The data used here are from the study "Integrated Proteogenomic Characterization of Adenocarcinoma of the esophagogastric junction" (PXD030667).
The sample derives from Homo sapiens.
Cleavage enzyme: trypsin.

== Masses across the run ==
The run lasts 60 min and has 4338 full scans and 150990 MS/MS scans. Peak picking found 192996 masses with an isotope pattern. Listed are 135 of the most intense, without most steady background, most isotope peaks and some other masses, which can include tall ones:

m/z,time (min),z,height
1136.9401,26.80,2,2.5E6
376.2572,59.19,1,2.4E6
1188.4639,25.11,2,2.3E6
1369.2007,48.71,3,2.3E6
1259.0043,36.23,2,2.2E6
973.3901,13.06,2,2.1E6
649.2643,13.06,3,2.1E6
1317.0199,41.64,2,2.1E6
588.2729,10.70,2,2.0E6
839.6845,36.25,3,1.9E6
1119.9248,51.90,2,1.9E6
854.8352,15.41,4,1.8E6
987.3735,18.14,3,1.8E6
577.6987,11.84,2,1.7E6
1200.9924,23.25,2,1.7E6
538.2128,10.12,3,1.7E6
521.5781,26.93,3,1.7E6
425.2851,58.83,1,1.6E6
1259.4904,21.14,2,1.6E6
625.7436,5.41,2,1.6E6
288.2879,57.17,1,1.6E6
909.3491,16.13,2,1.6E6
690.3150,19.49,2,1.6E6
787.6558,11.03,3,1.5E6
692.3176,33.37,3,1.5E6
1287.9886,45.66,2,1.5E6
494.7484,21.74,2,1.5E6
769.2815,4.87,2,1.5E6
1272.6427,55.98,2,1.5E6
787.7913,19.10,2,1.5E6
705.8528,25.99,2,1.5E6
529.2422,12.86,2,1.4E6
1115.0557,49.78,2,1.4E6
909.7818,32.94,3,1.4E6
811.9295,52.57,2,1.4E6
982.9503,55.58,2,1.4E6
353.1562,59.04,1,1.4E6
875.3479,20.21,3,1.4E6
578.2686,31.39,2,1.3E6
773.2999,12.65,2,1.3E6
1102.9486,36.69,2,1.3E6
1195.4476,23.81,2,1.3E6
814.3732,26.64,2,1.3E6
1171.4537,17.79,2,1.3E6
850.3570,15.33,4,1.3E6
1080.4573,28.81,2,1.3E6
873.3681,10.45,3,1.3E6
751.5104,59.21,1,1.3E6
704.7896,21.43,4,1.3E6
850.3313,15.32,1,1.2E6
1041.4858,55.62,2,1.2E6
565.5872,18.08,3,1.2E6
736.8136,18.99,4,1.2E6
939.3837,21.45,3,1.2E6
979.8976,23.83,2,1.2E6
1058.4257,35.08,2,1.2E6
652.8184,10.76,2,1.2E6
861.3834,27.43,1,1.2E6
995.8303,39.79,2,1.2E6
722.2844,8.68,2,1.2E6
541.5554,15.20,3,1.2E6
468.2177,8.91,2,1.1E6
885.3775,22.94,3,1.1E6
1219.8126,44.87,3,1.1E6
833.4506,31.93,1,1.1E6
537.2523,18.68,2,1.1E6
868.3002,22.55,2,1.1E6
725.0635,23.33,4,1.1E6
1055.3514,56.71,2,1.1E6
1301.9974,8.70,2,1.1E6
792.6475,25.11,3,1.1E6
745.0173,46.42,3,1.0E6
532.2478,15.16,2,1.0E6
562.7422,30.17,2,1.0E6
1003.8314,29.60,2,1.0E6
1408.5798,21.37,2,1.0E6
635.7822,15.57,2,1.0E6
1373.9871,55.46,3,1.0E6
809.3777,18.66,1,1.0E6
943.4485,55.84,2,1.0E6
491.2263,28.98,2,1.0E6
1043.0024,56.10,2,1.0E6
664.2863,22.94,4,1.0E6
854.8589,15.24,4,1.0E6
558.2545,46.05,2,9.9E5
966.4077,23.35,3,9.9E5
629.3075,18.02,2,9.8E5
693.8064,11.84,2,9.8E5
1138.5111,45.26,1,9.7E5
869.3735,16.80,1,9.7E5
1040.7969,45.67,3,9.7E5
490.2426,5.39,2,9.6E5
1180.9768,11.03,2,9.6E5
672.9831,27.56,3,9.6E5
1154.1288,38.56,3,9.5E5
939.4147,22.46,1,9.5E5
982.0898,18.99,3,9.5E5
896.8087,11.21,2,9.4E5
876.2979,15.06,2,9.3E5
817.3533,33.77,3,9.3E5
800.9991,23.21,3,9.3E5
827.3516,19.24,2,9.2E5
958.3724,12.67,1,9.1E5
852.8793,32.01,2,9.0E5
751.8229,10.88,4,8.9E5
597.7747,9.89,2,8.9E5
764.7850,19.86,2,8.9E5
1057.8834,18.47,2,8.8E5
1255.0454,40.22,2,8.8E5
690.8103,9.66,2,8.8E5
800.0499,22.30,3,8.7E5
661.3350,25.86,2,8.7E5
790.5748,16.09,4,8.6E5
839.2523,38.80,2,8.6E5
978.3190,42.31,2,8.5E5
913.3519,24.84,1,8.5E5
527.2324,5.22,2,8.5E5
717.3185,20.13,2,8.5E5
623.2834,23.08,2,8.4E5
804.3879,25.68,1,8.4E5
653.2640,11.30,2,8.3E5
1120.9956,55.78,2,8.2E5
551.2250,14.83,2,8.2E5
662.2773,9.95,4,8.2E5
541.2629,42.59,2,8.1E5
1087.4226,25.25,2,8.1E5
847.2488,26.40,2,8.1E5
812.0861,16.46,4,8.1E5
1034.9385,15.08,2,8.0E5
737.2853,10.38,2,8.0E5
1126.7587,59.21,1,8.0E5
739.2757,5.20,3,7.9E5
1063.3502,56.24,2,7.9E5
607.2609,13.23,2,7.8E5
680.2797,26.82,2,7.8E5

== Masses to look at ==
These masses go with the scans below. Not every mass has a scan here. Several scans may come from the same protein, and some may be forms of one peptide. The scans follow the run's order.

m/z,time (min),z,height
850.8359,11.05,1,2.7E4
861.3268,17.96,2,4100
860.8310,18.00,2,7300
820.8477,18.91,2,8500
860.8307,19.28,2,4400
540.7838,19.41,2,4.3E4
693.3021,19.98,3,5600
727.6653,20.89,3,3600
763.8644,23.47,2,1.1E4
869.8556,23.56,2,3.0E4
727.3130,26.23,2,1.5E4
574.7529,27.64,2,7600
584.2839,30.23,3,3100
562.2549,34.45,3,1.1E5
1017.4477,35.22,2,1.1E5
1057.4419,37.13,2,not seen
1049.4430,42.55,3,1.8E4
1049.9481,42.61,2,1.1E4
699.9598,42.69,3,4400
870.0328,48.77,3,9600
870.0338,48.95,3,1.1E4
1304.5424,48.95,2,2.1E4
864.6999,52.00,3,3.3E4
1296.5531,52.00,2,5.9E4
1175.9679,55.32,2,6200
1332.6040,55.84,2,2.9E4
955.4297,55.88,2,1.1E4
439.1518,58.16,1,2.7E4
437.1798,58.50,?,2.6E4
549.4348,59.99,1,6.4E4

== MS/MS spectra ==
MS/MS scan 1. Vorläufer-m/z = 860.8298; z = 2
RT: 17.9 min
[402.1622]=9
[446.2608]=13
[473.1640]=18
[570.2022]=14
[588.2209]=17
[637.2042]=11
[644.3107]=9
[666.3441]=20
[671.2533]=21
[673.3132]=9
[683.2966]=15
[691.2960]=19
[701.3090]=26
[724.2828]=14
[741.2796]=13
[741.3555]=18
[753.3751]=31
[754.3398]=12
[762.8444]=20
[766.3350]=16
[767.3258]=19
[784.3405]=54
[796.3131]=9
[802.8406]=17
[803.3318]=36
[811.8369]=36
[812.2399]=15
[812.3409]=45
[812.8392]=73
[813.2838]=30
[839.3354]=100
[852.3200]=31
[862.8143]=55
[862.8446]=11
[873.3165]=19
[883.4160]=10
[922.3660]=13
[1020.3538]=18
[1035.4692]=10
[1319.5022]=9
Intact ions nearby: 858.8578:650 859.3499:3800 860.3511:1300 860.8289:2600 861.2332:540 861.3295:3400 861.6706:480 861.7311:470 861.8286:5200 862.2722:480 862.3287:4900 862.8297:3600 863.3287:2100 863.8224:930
Interpreted peaks: 402.1622 b4, 588.2209 b6, 644.3107 y6-98, 671.2533 y5, 673.3132 a7, 683.2966 b7-18, 701.3090 b7, 724.2828 y12(2+), 741.3555 y7-98, 784.3405 b8-98, 796.3131 y14(2+), 811.8369 p-98(2+), 812.3409 p-98(2+)+i, 812.8392 p-98(2+)+2i, 839.3354 y7, 852.3200 p-17(2+), 1020.3538 y8, 1035.4692 y9-98, 1319.5022 y11
Best hit: EGSQGELT[Phospho]PANSQS[Phospho]R
Chance of being right: 60%
Next best: EGSQGELT[Phospho]PANS[Phospho]QSR (35%)
The doubt is over which residue is modified.

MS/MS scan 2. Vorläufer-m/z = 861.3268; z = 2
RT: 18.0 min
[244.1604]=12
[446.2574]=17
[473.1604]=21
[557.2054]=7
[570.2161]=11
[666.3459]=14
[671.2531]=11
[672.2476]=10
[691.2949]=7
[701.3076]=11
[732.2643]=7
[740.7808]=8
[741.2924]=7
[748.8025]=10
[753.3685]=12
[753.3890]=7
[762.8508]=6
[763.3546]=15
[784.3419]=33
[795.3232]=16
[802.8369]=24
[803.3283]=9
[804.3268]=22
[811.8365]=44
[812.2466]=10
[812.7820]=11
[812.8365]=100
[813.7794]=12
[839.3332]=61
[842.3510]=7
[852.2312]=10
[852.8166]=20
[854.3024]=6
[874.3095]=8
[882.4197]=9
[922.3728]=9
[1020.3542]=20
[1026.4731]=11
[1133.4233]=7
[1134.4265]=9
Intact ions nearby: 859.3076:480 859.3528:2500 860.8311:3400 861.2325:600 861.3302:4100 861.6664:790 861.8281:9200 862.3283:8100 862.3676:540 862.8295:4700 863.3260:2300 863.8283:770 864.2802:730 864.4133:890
Interpreted peaks: 557.2054 y4, 570.2161 b6-18, 671.2531 y5, 701.3076 b7, 784.3419 b8-98, 811.8365 p-98(2+), 839.3332 y7, 922.3728 y8-98, 1020.3542 y8, 1133.4233 y9, 1134.4265 y9+i
Best hit: EGSQGELT[Phospho]PANSQS[Phospho]R with an M+1 precursor
Chance of being right: 55%
Next best: EGSQGELT[Phospho]PANS[Phospho]QSR with an M+1 precursor (30%)
The doubt is over which residue is modified.

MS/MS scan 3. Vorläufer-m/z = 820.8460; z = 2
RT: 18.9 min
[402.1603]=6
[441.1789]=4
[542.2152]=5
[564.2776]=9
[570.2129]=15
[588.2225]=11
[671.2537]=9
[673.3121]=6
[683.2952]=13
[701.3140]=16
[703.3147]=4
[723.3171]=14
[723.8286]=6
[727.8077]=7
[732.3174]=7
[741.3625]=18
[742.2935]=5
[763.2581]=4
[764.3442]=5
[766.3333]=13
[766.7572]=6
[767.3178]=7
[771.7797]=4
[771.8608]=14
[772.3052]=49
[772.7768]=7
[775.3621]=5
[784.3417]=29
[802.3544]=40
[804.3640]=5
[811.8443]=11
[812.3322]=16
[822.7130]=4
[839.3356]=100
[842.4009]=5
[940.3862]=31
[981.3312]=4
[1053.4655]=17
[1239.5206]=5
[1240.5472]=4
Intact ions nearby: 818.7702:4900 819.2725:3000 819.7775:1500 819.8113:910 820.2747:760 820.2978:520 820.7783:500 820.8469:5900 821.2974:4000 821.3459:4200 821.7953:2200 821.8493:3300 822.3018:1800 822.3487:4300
Interpreted peaks: 402.1603 b4, 441.1789 b5-18, 570.2129 b6-18, 588.2225 b6, 671.2537 y5, 673.3121 a7, 683.2952 b7-18, 701.3140 b7, 727.8077 y13(2+), 741.3625 y7-98, 742.2935 y6, 771.8608 p-98(2+), 784.3417 b8-18, 802.3544 b8, 811.8443 p-18(2+), 812.3322 p-17(2+), 839.3356 y7, 842.4009 y8-98, 940.3862 y8, 1053.4655 y9, 1239.5206 y11
Best hit: EGSQGELTPANSQS[Phospho]R
Chance of being right: 55%
Next best: EGSQGELTPANS[Phospho]QSR (40%)
The doubt is over which residue is modified.

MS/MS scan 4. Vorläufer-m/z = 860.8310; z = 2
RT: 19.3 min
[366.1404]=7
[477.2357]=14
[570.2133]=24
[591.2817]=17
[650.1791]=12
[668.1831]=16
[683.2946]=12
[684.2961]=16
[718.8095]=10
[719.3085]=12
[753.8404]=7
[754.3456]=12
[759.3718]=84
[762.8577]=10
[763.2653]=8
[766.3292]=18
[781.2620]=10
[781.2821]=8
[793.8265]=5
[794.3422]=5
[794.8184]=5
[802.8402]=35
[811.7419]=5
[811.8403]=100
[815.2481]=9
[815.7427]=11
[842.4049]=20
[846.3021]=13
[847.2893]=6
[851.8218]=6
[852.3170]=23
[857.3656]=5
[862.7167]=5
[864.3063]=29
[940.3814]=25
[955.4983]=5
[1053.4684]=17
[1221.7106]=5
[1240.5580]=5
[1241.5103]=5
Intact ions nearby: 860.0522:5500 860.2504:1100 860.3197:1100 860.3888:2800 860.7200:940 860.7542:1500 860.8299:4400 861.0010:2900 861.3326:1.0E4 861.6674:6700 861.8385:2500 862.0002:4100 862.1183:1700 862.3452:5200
Interpreted peaks: 477.2357 y4, 570.2133 b6-98, 591.2817 y5, 650.1791 b6-18, 668.1831 b6, 683.2946 b7-98, 684.2961 y12(2+), 718.8095 y13-98(2+), 719.3085 y13-98(2+)+i, 759.3718 y7, 763.2653 b7-18, 781.2821 b7, 811.8403 p-98(2+), 842.4049 y8-98, 851.8218 p-18(2+), 852.3170 p-17(2+), 864.3063 b8-98, 940.3814 y8, 955.4983 y9-98, 1053.4684 y9
Best hit: EGS[Phospho]QGELT[Phospho]PANSQSR
Chance of being right: 99%
Next best: none in contention

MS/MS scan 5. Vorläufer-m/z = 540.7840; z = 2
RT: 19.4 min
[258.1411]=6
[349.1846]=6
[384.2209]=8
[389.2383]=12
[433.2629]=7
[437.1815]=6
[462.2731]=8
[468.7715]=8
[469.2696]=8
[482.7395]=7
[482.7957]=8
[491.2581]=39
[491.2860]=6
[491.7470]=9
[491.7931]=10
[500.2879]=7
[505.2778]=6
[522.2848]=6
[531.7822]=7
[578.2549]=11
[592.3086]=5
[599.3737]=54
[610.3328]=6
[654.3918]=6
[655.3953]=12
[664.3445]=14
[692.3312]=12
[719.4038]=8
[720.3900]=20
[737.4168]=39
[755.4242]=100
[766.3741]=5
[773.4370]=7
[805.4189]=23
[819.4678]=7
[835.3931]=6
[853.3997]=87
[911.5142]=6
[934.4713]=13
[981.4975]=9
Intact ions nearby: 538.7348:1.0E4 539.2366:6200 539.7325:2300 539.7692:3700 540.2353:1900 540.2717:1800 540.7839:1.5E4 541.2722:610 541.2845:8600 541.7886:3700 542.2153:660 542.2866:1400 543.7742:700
Interpreted peaks: 258.1411 y2-18, 384.2209 b4-98, 389.2383 y3, 482.7395 y8-17(2+), 491.2581 y8(2+), 491.7931 p-98(2+), 531.7822 p-18(2+), 599.3737 y5, 664.3445 a6, 692.3312 b6, 755.4242 y7-98, 766.3741 y6, 805.4189 b7, 835.3931 y7-18, 853.3997 y7, 934.4713 b8, 981.4975 y8
Best hit: VKSS[Phospho]PLIEK
Chance of being right: 95%
Next best: none in contention

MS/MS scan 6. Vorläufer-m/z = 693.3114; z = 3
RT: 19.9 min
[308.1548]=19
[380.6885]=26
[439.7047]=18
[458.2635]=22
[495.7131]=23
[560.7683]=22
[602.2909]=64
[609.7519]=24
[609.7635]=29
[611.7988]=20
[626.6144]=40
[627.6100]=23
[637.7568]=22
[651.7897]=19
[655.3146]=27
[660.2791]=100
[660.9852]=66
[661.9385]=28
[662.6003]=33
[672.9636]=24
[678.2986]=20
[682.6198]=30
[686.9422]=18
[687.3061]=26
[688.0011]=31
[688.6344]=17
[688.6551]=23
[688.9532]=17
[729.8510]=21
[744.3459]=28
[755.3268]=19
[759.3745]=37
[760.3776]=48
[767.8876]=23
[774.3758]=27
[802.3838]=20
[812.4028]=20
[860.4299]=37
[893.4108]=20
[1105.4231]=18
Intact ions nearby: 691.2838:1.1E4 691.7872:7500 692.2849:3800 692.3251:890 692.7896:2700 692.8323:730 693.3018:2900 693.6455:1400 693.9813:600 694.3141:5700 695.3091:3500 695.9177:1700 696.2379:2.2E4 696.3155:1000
Interpreted peaks: 439.7047 b9-98(2+), 560.7683 b11-98(2+), 609.7635 b11(2+), 655.3146 internal-PREGSQ, 660.2791 b12(2+), 687.3061 p-18(3+), 759.3745 y7, 860.4299 y8, 1105.4231 b10
Best hit: S[Phospho]PPREGSQGELTPANSQSR
Chance of being right: 50%
Next best: SPPREGS[Phospho]QGELTPANSQSR (10%); something else (40%)
The doubt is over which residue is modified.

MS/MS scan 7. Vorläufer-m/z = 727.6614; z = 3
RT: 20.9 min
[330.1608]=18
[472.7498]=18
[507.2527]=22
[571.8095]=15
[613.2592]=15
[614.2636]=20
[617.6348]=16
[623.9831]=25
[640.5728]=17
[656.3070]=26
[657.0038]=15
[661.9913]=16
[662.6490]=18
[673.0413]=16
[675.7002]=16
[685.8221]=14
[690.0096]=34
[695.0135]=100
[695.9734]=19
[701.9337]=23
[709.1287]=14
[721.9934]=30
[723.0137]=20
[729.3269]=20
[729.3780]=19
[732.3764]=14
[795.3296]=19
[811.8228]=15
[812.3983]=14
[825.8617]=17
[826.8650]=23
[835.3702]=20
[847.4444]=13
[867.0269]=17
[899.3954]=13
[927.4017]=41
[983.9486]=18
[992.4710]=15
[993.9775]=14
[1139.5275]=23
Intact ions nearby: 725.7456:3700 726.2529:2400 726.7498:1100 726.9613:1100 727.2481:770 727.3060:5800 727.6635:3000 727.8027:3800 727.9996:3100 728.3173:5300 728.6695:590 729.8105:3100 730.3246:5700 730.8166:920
Interpreted peaks: 472.7498 y9(2+), 507.2527 y10-98(2+), 656.3070 y18(3+), 695.0135 p-98(3+), 721.9934 p-17(3+), 732.3764 y7-18, 825.8617 y15-18(2+), 847.4444 y8, 927.4017 y17(2+), 983.9486 y18(2+), 992.4710 y19-98(2+), 1139.5275 b11-98
Best hit: VDLGQNGEEKS[Phospho]PPNASHPPK
Chance of being right: 90%
Next best: none in contention

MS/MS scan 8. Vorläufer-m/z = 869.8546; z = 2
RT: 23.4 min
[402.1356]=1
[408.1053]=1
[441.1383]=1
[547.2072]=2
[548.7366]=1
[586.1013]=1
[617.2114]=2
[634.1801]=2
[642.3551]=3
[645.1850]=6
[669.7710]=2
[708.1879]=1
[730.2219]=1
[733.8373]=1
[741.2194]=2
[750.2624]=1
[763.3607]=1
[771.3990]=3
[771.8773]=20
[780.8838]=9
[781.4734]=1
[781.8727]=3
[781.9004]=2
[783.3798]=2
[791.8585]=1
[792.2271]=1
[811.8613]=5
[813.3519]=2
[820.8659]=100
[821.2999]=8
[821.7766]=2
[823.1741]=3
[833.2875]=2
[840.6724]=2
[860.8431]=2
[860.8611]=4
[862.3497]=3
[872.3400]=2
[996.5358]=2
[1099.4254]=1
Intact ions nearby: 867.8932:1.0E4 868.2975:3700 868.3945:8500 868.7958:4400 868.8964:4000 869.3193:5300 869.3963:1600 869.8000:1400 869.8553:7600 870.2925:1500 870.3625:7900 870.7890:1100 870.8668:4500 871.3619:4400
Interpreted peaks: nothing assigned
Best hit: unidentified

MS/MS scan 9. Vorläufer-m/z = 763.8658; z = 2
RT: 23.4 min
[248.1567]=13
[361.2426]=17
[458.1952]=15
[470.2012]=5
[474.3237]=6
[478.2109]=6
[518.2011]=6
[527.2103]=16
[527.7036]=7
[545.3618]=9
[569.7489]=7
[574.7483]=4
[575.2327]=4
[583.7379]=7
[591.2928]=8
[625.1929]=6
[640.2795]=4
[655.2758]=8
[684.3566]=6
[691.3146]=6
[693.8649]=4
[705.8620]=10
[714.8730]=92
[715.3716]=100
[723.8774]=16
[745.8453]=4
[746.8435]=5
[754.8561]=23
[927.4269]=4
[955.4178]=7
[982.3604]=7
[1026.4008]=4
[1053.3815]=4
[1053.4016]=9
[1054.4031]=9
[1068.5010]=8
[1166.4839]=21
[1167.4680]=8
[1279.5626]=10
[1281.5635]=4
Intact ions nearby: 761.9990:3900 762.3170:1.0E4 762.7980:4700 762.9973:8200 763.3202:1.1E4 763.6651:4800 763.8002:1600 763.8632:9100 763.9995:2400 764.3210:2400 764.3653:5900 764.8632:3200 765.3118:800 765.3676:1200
Interpreted peaks: 248.1567 y2, 361.2426 y3, 458.1952 b4, 474.3237 y4, 478.2109 b9-98(2+), 518.2011 b9-18(2+), 527.2103 b9(2+), 545.3618 y5, 574.7483 b10-18(2+), 575.2327 b10-17(2+), 583.7379 b10(2+), 591.2928 b11-98(2+), 625.1929 b5, 640.2795 b11(2+), 655.2758 b6-98, 714.8730 p-98(2+), 715.3716 p-98(2+)+i, 754.8561 p-18(2+), 955.4178 b9-98, 982.3604 b8, 1053.4016 b9, 1054.4031 b9+i, 1068.5010 b10-98, 1166.4839 b10, 1279.5626 b11
Best hit: GERDS[Phospho]QTQAILTK
Chance of being right: 98%
Next best: none in contention

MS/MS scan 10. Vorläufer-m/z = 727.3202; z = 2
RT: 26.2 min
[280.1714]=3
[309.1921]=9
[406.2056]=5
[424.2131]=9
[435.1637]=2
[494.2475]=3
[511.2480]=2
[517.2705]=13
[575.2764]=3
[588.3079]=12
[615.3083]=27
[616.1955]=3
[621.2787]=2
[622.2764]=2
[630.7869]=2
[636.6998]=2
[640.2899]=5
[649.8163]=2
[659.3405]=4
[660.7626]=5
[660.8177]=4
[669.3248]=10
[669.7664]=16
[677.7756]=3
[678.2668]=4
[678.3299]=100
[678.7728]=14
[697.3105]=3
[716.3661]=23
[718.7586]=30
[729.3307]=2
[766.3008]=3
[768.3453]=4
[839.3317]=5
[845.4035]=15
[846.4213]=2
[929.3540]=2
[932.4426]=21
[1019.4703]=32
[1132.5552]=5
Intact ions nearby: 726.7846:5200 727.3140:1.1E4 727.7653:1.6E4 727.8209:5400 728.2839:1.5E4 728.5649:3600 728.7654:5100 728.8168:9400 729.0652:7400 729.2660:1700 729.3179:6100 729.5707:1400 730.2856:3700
Interpreted peaks: 424.2131 b5-98, 435.1637 b4, 511.2480 b6-98, 517.2705 y5, 588.3079 y6, 615.3083 y13(2+), 640.2899 b7-98, 649.8163 y14-98(2+), 659.3405 y7, 678.3299 p-98(2+), 697.3105 b8-98, 716.3661 y8, 768.3453 b9-98, 845.4035 y9, 932.4426 y10, 1019.4703 y11, 1132.5552 y12
Best hit: GS[Phospho]PLSSEGAAGEGVR
Chance of being right: 99%
Next best: none in contention

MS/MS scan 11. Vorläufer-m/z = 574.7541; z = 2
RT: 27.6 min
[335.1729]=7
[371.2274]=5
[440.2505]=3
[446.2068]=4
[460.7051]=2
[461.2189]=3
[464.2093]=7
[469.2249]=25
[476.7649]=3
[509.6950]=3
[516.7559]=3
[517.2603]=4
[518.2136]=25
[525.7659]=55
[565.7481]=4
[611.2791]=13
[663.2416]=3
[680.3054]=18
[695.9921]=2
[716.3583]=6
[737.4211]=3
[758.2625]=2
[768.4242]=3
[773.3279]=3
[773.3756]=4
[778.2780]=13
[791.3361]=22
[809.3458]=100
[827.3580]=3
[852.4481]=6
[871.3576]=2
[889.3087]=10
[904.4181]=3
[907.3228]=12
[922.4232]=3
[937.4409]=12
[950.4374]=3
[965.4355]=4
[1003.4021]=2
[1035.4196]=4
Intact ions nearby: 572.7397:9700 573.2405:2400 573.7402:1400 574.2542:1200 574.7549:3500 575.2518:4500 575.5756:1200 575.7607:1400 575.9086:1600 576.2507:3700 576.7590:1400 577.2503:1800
Interpreted peaks: 335.1729 y3, 371.2274 b3, 440.2505 b4-98, 446.2068 y4-18, 464.2093 y4, 469.2249 y8-98(2+), 509.6950 y8-17(2+), 518.2136 y8(2+), 525.7659 p-98(2+), 565.7481 p-18(2+), 611.2791 y5, 680.3054 y6-98, 716.3583 b6-98, 773.3756 b7-98, 778.2780 y6, 809.3458 y7-98, 871.3576 b7, 889.3087 y7-18, 904.4181 b8-98, 907.3228 y7, 937.4409 y8-98, 1035.4196 y8
Best hit: LKES[Phospho]FEGMK
Chance of being right: 99%
Next best: none in contention

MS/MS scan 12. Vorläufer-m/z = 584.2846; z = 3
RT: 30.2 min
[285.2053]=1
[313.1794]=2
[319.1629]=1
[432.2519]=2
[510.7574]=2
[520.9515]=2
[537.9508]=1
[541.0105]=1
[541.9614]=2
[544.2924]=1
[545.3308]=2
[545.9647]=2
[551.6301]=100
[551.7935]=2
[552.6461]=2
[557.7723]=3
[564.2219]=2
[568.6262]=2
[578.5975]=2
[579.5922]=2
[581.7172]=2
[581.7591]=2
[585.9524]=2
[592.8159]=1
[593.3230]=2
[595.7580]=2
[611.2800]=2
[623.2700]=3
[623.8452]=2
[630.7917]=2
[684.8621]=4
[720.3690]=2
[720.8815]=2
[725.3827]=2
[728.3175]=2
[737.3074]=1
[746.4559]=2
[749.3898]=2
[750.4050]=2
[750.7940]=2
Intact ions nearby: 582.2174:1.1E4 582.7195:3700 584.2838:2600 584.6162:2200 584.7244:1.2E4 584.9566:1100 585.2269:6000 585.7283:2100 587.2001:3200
Interpreted peaks: 313.1794 b6(2+), 432.2519 y4, 545.3308 y5, 551.6301 p-98(3+), 592.8159 y11-98(2+), 593.3230 y11-98(2+)+i, 684.8621 y13-98(2+)
Best hit: GRAPSRDEGS[Phospho]LLLGSR
Chance of being right: 45%
Next best: GRAPSRDEGSLLLGS[Phospho]R (10%); something else (45%)
The doubt is over which residue is modified.

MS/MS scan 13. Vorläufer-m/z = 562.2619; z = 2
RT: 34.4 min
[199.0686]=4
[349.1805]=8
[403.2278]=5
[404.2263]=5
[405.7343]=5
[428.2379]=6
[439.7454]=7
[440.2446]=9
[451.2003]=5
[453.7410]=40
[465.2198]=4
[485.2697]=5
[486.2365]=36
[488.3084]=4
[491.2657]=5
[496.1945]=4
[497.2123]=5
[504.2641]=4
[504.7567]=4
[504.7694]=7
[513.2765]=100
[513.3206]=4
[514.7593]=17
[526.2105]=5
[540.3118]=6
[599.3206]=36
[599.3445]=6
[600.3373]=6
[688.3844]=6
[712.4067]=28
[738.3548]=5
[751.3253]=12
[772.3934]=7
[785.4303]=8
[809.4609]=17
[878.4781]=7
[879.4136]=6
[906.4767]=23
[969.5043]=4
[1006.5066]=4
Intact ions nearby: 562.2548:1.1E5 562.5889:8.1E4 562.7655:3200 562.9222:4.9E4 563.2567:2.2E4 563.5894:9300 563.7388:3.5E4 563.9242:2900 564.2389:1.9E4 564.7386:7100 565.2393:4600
Interpreted peaks: 349.1805 y3, 439.7454 y8-98(2+), 486.2365 y4, 513.2765 p-98(2+), 540.3118 b5-98, 599.3206 y5, 712.4067 y6, 809.4609 y7, 878.4781 y8-98
Best hit: FS[Phospho]PLLHSSR
Chance of being right: 99%
Next best: none in contention

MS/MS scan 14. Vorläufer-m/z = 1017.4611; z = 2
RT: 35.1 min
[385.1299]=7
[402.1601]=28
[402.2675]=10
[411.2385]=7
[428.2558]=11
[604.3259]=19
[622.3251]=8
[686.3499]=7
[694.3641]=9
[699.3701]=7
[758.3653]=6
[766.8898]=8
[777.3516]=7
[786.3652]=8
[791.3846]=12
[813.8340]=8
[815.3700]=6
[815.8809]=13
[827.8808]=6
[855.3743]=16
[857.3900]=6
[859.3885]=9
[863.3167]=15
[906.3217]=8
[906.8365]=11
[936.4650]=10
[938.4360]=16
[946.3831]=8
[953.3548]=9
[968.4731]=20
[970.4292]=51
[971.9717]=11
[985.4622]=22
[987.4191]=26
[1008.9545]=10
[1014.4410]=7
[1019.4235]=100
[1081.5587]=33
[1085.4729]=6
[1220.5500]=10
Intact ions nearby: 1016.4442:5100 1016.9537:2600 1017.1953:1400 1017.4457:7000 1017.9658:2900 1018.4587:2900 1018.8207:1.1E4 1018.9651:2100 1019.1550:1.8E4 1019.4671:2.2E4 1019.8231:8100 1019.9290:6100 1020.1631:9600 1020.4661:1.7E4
Interpreted peaks: 411.2385 y4-17, 428.2558 y4, 699.3701 y7, 758.3653 a7, 786.3652 b7, 815.3700 y15(2+), 855.3743 b8-98, 953.3548 b8, 968.4731 p-98(2+), 985.4622 p-64(2+), 1008.9545 p-17(2+), 1081.5587 y11
Best hit: AM[Oxidation]VSPFHS[Phospho]PPSTPSSPGVR
Chance of being right: 90%
Next best: none in contention

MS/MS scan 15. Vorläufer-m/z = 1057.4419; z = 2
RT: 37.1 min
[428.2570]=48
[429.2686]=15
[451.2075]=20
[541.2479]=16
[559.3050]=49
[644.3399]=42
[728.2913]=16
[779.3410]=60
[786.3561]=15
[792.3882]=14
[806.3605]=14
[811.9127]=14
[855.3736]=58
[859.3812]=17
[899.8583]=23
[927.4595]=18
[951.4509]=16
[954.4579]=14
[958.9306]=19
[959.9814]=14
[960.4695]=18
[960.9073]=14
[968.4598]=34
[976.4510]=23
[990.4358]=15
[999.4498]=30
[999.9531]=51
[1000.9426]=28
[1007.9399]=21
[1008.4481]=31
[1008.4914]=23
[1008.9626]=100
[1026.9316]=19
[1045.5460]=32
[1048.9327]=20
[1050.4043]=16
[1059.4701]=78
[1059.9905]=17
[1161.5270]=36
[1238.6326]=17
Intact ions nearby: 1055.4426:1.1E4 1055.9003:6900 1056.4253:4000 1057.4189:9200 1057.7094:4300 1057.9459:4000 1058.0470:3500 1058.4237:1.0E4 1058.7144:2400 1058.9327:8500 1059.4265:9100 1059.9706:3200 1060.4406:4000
Compared with scan 14, this peptide measures about 79.96 Da heavier. Recurring here: scan 14's b7 and y4. Moved by the same mass: that scan's y7 to 779.3410, y11 to 1161.5270.
Interpreted peaks: 428.2570 y4, 779.3410 y7, 786.3561 b7, 806.3605 y15-98(2+), 855.3736 b8-98, 1008.4481 p-98(2+), 1048.9327 p-17(2+), 1050.4043 b9, 1161.5270 y11
Best hit: AM[Oxidation]VSPFHS[Phospho]PPSTPSS[Phospho]PGVR
Chance of being right: 85%
Next best: something else (15%)

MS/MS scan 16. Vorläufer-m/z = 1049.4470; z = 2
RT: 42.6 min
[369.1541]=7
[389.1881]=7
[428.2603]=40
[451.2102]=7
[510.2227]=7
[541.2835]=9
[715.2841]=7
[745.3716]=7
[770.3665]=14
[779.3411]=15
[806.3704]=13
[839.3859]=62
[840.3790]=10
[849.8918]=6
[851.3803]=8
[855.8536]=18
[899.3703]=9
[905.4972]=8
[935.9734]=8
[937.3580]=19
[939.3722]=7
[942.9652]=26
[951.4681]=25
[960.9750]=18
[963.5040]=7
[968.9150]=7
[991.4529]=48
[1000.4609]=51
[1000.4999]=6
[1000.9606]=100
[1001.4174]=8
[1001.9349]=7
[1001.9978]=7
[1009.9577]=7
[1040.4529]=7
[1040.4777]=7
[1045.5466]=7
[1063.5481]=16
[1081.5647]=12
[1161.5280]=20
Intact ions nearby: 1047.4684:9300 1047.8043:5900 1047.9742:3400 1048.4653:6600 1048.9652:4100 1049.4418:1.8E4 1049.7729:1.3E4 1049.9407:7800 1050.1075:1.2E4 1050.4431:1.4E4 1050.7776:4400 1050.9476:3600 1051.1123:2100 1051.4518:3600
Compared with scan 15, the neutral mass is about 15.99 Da lighter. Shared peaks include that scan's y4, y7 and y11. Moved by the same mass: that scan's b7 to 770.3665.
Interpreted peaks: 389.1881 b4, 428.2603 y4, 770.3665 b7, 779.3411 y7, 806.3704 y15-98(2+), 839.3859 b8-98, 849.8918 y16-98(2+), 937.3580 b8, 1000.4609 p-98(2+), 1000.9606 p-98(2+)+i, 1040.4529 p-18(2+), 1063.5481 y11-98, 1161.5280 y11
Best hit: AMVSPFHS[Phospho]PPSTPSS[Phospho]PGVR
Chance of being right: 85%
Next best: something else (15%)

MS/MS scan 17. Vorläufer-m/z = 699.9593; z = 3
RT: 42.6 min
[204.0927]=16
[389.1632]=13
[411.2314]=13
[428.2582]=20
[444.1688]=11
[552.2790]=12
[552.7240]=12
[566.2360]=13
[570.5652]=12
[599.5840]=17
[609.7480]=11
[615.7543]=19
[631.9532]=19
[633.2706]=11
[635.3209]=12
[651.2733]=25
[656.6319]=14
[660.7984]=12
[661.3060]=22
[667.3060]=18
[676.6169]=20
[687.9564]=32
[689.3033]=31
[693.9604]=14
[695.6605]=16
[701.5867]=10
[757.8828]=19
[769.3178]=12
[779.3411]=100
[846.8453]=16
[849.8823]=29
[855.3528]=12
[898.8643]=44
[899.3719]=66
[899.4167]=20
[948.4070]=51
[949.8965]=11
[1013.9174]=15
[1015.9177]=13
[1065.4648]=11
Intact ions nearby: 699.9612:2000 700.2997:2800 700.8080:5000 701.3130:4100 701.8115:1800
Interpreted peaks: 411.2314 y4-17, 428.2582 y4, 566.2360 b10(2+), 599.5840 y16(3+), 609.7480 b11(2+), 651.2733 b12-18(2+), 667.3060 p-98(3+), 693.9604 p-18(3+), 779.3411 y7, 846.8453 y15-17(2+), 849.8823 y16-98(2+), 855.3528 y15(2+), 898.8643 y16(2+), 899.3719 y16(2+)+i, 899.4167 y17-98(2+), 948.4070 y17(2+), 1013.9174 y18(2+)
Best hit: AMVSPFHS[Phospho]PPSTPSS[Phospho]PGVR
Chance of being right: 65%
Next best: AMVSPFHS[Phospho]PPSTPS[Phospho]SPGVR (15%); something else (20%)
The doubt is over which residue is modified.

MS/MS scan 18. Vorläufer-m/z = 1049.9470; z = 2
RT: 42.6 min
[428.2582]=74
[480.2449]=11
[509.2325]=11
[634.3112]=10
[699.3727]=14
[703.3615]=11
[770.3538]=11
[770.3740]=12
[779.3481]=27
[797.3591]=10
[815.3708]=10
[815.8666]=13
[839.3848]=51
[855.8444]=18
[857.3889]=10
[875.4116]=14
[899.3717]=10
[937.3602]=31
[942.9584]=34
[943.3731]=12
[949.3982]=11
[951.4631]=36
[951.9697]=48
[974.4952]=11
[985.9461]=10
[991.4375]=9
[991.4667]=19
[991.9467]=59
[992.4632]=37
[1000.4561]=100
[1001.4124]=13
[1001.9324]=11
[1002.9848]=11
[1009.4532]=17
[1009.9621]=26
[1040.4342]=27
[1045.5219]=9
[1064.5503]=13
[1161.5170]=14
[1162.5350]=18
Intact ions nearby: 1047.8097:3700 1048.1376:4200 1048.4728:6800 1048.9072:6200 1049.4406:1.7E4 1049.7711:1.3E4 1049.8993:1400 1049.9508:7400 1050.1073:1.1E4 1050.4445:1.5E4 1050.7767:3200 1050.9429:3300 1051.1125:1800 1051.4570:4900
Interpreted peaks: 428.2582 y4, 480.2449 internal-PPSTP, 770.3740 b7, 779.3481 y7, 839.3848 b8-98, 937.3602 b8, 949.3982 y9-18, 1000.4561 p-98(2+), 1040.4342 p-18(2+), 1161.5170 y11
Best hit: AMVSPFHS[Phospho]PPSTPSS[Phospho]PGVR with an M+1 precursor
Chance of being right: 30%
Next best: AMVSPFHS[Phospho]PPST[Phospho]PSSPGVR with an M+1 precursor (15%); AMVSPFHS[Phospho]PPS[Phospho]TPSSPGVR with an M+1 precursor (10%); something else (45%)
The doubt is over which residue is modified.

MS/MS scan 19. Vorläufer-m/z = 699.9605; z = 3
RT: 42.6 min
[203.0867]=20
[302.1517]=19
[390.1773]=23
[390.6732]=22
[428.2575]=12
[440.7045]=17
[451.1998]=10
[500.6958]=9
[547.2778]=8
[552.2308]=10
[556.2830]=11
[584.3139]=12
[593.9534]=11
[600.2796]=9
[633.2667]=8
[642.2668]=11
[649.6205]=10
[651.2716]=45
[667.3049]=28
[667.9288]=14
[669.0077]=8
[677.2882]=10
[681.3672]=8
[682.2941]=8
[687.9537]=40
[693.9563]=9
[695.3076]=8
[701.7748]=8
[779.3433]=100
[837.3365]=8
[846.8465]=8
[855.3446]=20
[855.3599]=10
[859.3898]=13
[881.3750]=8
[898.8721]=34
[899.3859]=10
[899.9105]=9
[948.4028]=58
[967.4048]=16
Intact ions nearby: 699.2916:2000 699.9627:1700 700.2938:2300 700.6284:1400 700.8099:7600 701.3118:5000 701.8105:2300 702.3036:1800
Interpreted peaks: 203.0867 b2, 302.1517 b3, 390.1773 y7(2+), 428.2575 y4, 440.7045 y8(2+), 584.3139 y6-98, 651.2716 b12-18(2+), 667.3049 p-98(3+), 681.3672 y7-98, 682.2941 y6, 693.9563 p-18(3+), 779.3433 y7, 846.8465 y15-17(2+), 855.3599 y15(2+), 898.8721 y16(2+), 948.4028 y17(2+)
Best hit: AMVSPFHS[Phospho]PPSTPSS[Phospho]PGVR
Chance of being right: 70%
Next best: AMVSPFHS[Phospho]PPSTPS[Phospho]SPGVR (10%); something else (20%)
The doubt is over which residue is modified.

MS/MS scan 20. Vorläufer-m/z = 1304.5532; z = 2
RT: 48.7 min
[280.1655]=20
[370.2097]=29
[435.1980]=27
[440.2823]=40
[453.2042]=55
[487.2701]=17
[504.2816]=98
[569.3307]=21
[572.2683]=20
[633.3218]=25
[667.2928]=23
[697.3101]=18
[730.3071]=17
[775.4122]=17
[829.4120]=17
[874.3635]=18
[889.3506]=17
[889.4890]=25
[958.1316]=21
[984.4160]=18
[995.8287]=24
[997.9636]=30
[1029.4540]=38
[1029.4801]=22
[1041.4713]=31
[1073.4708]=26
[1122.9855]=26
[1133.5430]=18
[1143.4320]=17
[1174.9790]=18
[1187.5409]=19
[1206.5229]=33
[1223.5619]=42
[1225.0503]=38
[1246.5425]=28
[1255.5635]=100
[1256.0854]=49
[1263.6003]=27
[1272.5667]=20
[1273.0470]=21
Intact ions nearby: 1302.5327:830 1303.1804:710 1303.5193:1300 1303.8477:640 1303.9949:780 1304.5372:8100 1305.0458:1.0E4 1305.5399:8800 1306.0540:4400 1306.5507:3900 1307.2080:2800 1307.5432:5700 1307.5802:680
Interpreted peaks: 435.1980 b4-18, 440.2823 y4-64, 453.2042 b4, 504.2816 y4, 633.3218 y5, 889.4890 y7, 1029.4540 y17-98(2+), 1133.5430 y9, 1174.9790 b19(2+), 1255.5635 p-98(2+)
Best hit: FAFSPLS[Phospho]EEEEEDEQKEPM[Oxidation]LK
Chance of being right: 65%
Next best: FAFS[Phospho]PLSEEEEEDEQKEPM[Oxidation]LK (20%)
The doubt is over which residue is modified.

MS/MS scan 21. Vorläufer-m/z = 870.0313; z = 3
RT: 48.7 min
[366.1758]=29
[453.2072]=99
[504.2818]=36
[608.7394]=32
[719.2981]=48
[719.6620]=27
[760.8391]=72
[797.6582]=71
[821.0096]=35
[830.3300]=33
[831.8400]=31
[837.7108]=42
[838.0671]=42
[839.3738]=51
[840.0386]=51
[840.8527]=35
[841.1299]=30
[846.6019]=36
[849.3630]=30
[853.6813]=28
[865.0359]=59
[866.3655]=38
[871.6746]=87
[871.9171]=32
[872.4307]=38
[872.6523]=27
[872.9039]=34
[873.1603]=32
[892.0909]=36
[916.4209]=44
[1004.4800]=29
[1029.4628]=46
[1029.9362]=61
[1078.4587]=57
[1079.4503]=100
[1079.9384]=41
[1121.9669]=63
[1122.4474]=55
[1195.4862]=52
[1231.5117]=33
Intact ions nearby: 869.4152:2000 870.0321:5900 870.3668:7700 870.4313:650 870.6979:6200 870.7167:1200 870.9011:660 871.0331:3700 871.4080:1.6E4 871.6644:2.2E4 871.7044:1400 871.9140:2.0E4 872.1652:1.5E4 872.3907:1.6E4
Interpreted peaks: 366.1758 b3, 453.2072 b4, 504.2818 y4, 760.8391 y12(2+), 821.0096 y20(3+), 830.3300 b7, 1029.4628 y17-98(2+), 1029.9362 y16(2+), 1078.4587 y17(2+), 1121.9669 y18(2+), 1195.4862 y19(2+), 1231.5117 b20(2+)
Best hit: FAFSPLS[Phospho]EEEEEDEQKEPM[Oxidation]LK
Chance of being right: 90%
Next best: none in contention

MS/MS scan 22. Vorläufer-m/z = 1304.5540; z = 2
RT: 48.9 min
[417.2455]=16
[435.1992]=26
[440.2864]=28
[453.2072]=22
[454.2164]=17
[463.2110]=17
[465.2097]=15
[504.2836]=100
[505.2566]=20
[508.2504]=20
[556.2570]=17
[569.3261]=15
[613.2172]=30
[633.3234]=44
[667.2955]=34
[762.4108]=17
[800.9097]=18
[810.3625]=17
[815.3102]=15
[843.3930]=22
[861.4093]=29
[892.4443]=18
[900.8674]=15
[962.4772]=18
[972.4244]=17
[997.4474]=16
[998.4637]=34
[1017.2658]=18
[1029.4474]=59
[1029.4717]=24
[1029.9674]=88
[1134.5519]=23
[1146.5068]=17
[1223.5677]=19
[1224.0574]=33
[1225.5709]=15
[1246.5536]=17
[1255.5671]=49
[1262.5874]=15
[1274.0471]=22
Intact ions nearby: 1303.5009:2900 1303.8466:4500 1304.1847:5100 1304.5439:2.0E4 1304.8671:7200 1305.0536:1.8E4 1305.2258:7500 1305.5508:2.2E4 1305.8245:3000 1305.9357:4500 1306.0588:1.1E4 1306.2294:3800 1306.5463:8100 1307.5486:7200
Interpreted peaks: 435.1992 b4-18, 440.2864 y4-64, 453.2072 b4, 504.2836 y4, 569.3261 y5-64, 633.3234 y5, 861.4093 b8-98, 1029.4717 y17-98(2+), 1146.5068 y19-98(2+), 1255.5671 p-98(2+), 1262.5874 y10
Best hit: FAFSPLS[Phospho]EEEEEDEQKEPM[Oxidation]LK
Chance of being right: 50%
Next best: FAFS[Phospho]PLSEEEEEDEQKEPM[Oxidation]LK (35%)
The doubt is over which residue is modified.

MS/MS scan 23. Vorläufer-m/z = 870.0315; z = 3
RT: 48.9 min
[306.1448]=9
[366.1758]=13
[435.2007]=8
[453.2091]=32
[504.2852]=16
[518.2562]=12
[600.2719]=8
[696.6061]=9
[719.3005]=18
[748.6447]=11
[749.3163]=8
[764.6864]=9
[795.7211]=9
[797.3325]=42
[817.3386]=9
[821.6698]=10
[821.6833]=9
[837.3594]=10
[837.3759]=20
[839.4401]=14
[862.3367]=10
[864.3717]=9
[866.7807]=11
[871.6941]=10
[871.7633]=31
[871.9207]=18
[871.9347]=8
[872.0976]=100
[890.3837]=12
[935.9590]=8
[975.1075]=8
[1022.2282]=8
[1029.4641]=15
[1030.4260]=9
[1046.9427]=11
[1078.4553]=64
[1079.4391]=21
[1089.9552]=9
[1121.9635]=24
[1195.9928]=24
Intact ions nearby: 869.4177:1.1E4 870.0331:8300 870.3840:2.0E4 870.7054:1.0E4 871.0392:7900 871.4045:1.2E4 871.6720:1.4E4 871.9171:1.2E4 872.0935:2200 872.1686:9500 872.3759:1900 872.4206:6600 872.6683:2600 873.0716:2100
Same precursor as scan 21 and at about the same time. The peaks in common include that scan's b3, b4, y4, y17(2+) and y18(2+).
Interpreted peaks: 306.1448 internal-AFS, 366.1758 b3, 435.2007 b4-18, 453.2091 b4, 504.2852 y4, 797.3325 y19(3+), 837.3759 p-98(3+), 864.3717 p-17(3+), 1029.4641 y17-98(2+), 1078.4553 y17(2+), 1121.9635 y18(2+)
Best hit: FAFSPLS[Phospho]EEEEEDEQKEPM[Oxidation]LK
Chance of being right: 60%
Next best: something else (40%)

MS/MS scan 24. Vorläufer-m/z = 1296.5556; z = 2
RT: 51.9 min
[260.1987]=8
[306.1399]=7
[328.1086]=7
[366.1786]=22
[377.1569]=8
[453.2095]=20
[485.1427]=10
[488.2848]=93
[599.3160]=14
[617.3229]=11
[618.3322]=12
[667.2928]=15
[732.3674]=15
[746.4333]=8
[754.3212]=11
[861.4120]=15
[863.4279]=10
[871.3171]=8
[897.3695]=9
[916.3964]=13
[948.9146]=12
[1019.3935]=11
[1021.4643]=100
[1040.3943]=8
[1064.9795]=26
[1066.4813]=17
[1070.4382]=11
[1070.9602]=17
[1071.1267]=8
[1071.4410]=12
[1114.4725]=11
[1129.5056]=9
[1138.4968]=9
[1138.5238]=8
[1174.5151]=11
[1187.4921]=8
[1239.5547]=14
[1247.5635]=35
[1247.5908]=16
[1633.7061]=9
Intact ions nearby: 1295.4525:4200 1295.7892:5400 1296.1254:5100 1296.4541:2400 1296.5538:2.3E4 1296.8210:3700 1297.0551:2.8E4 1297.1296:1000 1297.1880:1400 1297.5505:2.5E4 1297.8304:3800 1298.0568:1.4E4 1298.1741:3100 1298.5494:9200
Relative to scan 21, the neutral mass is about 15.98 Da lighter. Shared peaks include scan 21's b3 and b4. Shifted by that mass, divided by the ion's charge: that scan's y19(2+) to 1187.4921.
Interpreted peaks: 260.1987 y2, 306.1399 internal-AFS, 366.1786 b3, 453.2095 b4, 488.2848 y4, 599.3160 y5-18, 617.3229 y5, 732.3674 b7-98, 861.4120 b8-98, 916.3964 y15-98(2+), 1021.4643 y17-98(2+), 1064.9795 y18-98(2+), 1070.4382 y17(2+), 1138.5238 y19-98(2+), 1174.5151 b20-98(2+), 1187.4921 y19(2+), 1247.5635 p-98(2+), 1633.7061 y13
Best hit: FAFSPLS[Phospho]EEEEEDEQKEPMLK
Chance of being right: 99%
Next best: none in contention

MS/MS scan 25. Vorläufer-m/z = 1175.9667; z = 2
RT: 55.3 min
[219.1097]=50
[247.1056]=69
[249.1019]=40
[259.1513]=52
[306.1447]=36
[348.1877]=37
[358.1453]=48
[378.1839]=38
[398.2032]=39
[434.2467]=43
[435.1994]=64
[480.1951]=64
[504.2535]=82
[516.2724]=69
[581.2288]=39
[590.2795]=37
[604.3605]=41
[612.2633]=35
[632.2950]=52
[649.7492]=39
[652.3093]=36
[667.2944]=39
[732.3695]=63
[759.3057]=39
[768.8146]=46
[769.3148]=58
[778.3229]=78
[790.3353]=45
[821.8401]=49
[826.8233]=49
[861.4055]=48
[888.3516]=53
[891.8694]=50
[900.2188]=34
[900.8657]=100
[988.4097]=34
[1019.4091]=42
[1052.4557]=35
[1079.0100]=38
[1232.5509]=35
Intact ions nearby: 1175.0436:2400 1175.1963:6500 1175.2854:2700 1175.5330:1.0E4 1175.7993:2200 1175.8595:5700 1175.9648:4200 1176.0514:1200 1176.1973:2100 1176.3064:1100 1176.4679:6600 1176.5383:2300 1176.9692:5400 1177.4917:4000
Interpreted peaks: 219.1097 b2, 358.1453 y3-18, 435.1994 b4-98, 504.2535 y4, 632.2950 y5, 732.3695 b7-98, 861.4055 b8-98, 900.8657 y15-18(2+), 988.4097 b16(2+), 1052.4557 b18-98(2+)
Best hit: FAFS[Phospho]PLSEEEEEDEQKEPM
Chance of being right: 65%
Next best: FAFSPLS[Phospho]EEEEEDEQKEPM (25%)
The doubt is over which residue is modified.

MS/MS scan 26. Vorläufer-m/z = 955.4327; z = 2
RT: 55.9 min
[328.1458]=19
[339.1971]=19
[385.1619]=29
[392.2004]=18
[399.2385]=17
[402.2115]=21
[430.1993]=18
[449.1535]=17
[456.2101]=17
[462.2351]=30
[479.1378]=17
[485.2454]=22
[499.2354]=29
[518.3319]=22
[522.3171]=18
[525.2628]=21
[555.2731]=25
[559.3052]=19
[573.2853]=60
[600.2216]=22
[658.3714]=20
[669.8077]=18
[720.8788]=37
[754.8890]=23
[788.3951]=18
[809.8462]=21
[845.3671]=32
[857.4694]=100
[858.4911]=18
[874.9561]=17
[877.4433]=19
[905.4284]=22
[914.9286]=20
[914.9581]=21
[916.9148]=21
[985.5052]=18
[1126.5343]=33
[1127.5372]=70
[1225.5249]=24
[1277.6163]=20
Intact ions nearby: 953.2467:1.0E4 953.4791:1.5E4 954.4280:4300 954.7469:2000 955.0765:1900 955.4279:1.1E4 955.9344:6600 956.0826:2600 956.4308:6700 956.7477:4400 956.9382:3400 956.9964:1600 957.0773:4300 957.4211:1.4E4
Interpreted peaks: 555.2731 b6-18, 573.2853 b6, 845.3671 y7-98, 1126.5343 y10-98
Best hit: SVTDVALPALLDS[Phospho]DEER
Chance of being right: 60%
Next best: something else (40%)

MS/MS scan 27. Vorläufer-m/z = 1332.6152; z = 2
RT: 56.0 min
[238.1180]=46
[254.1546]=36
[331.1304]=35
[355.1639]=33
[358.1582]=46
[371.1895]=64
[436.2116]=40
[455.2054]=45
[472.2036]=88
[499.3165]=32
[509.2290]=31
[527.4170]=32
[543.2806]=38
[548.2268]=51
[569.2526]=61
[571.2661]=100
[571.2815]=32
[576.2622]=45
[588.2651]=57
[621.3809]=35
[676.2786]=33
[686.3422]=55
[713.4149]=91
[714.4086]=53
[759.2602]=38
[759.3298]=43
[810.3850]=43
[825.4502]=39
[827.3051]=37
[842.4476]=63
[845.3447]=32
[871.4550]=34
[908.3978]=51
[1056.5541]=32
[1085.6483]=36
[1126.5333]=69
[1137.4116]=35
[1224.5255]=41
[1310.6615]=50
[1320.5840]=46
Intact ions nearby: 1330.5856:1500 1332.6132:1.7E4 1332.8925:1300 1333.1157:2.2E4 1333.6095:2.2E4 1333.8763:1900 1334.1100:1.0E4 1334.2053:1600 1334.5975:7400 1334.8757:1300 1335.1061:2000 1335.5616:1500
Interpreted peaks: 358.1582 b3, 371.1895 internal-VPSS, 472.2036 b4, 548.2268 y4, 571.2661 b5, 845.3447 y7-98, 1126.5333 y10-98, 1224.5255 y10, 1310.6615 y12-98, 1320.5840 y11-17
Best hit: VEENVPSSVTDVALPALLDS[Phospho]DEER
Chance of being right: 90%
Next best: none in contention

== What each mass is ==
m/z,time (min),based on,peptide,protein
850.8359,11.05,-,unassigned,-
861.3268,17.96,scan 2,EGSQGELT[Phospho]PANSQS[Phospho]R with an M+1 precursor (site uncertain),GPS1
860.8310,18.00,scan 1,EGSQGELT[Phospho]PANSQS[Phospho]R (site uncertain),GPS1
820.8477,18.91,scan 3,EGSQGELTPANSQS[Phospho]R (site uncertain),GPS1
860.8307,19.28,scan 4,EGS[Phospho]QGELT[Phospho]PANSQSR,GPS1
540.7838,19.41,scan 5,VKSS[Phospho]PLIEK,RCSD1
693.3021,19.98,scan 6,S[Phospho]PPREGSQGELTPANSQSR (uncertain),"GPS1, if the peptide is right"
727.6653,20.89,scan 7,VDLGQNGEEKS[Phospho]PPNASHPPK,RCSD1
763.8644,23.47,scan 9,GERDS[Phospho]QTQAILTK,GPS1
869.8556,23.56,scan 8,unassigned,-
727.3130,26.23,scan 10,GS[Phospho]PLSSEGAAGEGVR,RCSD1
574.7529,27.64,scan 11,LKES[Phospho]FEGMK,TMEM87A
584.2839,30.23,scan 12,GRAPSRDEGS[Phospho]LLLGSR (only a guess),"LRRC41, if the peptide is right"
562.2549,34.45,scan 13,FS[Phospho]PLLHSSR,LRRC41
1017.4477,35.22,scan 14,AM[Oxidation]VSPFHS[Phospho]PPSTPSSPGVR,RCSD1
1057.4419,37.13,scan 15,AM[Oxidation]VSPFHS[Phospho]PPSTPSS[Phospho]PGVR,RCSD1
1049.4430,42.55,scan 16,AMVSPFHS[Phospho]PPSTPSS[Phospho]PGVR,RCSD1
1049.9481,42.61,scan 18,AMVSPFHS[Phospho]PPSTPSS[Phospho]PGVR with an M+1 precursor (only a guess),"RCSD1, if the peptide is right"
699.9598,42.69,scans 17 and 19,AMVSPFHS[Phospho]PPSTPSS[Phospho]PGVR (uncertain),"RCSD1, if the peptide is right"
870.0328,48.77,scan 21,FAFSPLS[Phospho]EEEEEDEQKEPM[Oxidation]LK,TMEM87A
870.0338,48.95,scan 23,FAFSPLS[Phospho]EEEEEDEQKEPM[Oxidation]LK (uncertain),"TMEM87A, if the peptide is right"
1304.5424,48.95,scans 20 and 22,FAFSPLS[Phospho]EEEEEDEQKEPM[Oxidation]LK (site uncertain),TMEM87A
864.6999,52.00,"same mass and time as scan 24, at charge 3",FAFSPLS[Phospho]EEEEEDEQKEPMLK,TMEM87A
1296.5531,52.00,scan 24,FAFSPLS[Phospho]EEEEEDEQKEPMLK,TMEM87A
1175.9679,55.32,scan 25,FAFS[Phospho]PLSEEEEEDEQKEPM (site uncertain),TMEM87A
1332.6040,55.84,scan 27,VEENVPSSVTDVALPALLDS[Phospho]DEER,TMEM87A
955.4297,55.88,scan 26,SVTDVALPALLDS[Phospho]DEER (uncertain),"TMEM87A, if the peptide is right"
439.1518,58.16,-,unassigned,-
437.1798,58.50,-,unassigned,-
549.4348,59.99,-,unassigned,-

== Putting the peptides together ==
- Scans 1, 2, 3, 4 and 9: 2 peptides of COP9 signalosome complex subunit 1 (GPS1, Q13098). These scans cover residues 236-248 and 472-486 of its 491 residues. Scan 6 may belong here too.
- Scans 5, 7, 10, 14, 15 and 16: 4 peptides of CapZ-interacting protein (RCSD1, Q6JBY9). These scans cover residues 58-77, 80-88, 113-131 and 215-229 of its 416 residues. Scans 17, 18 and 19 may belong here too.
- Scans 11, 20, 21, 22, 24, 25 and 27: 4 peptides of Transmembrane protein 87A (TMEM87A, Q8NBN3). These scans cover residues 469-496 and 521-544 of its 555 residues. Scans 23 and 26 may belong here too.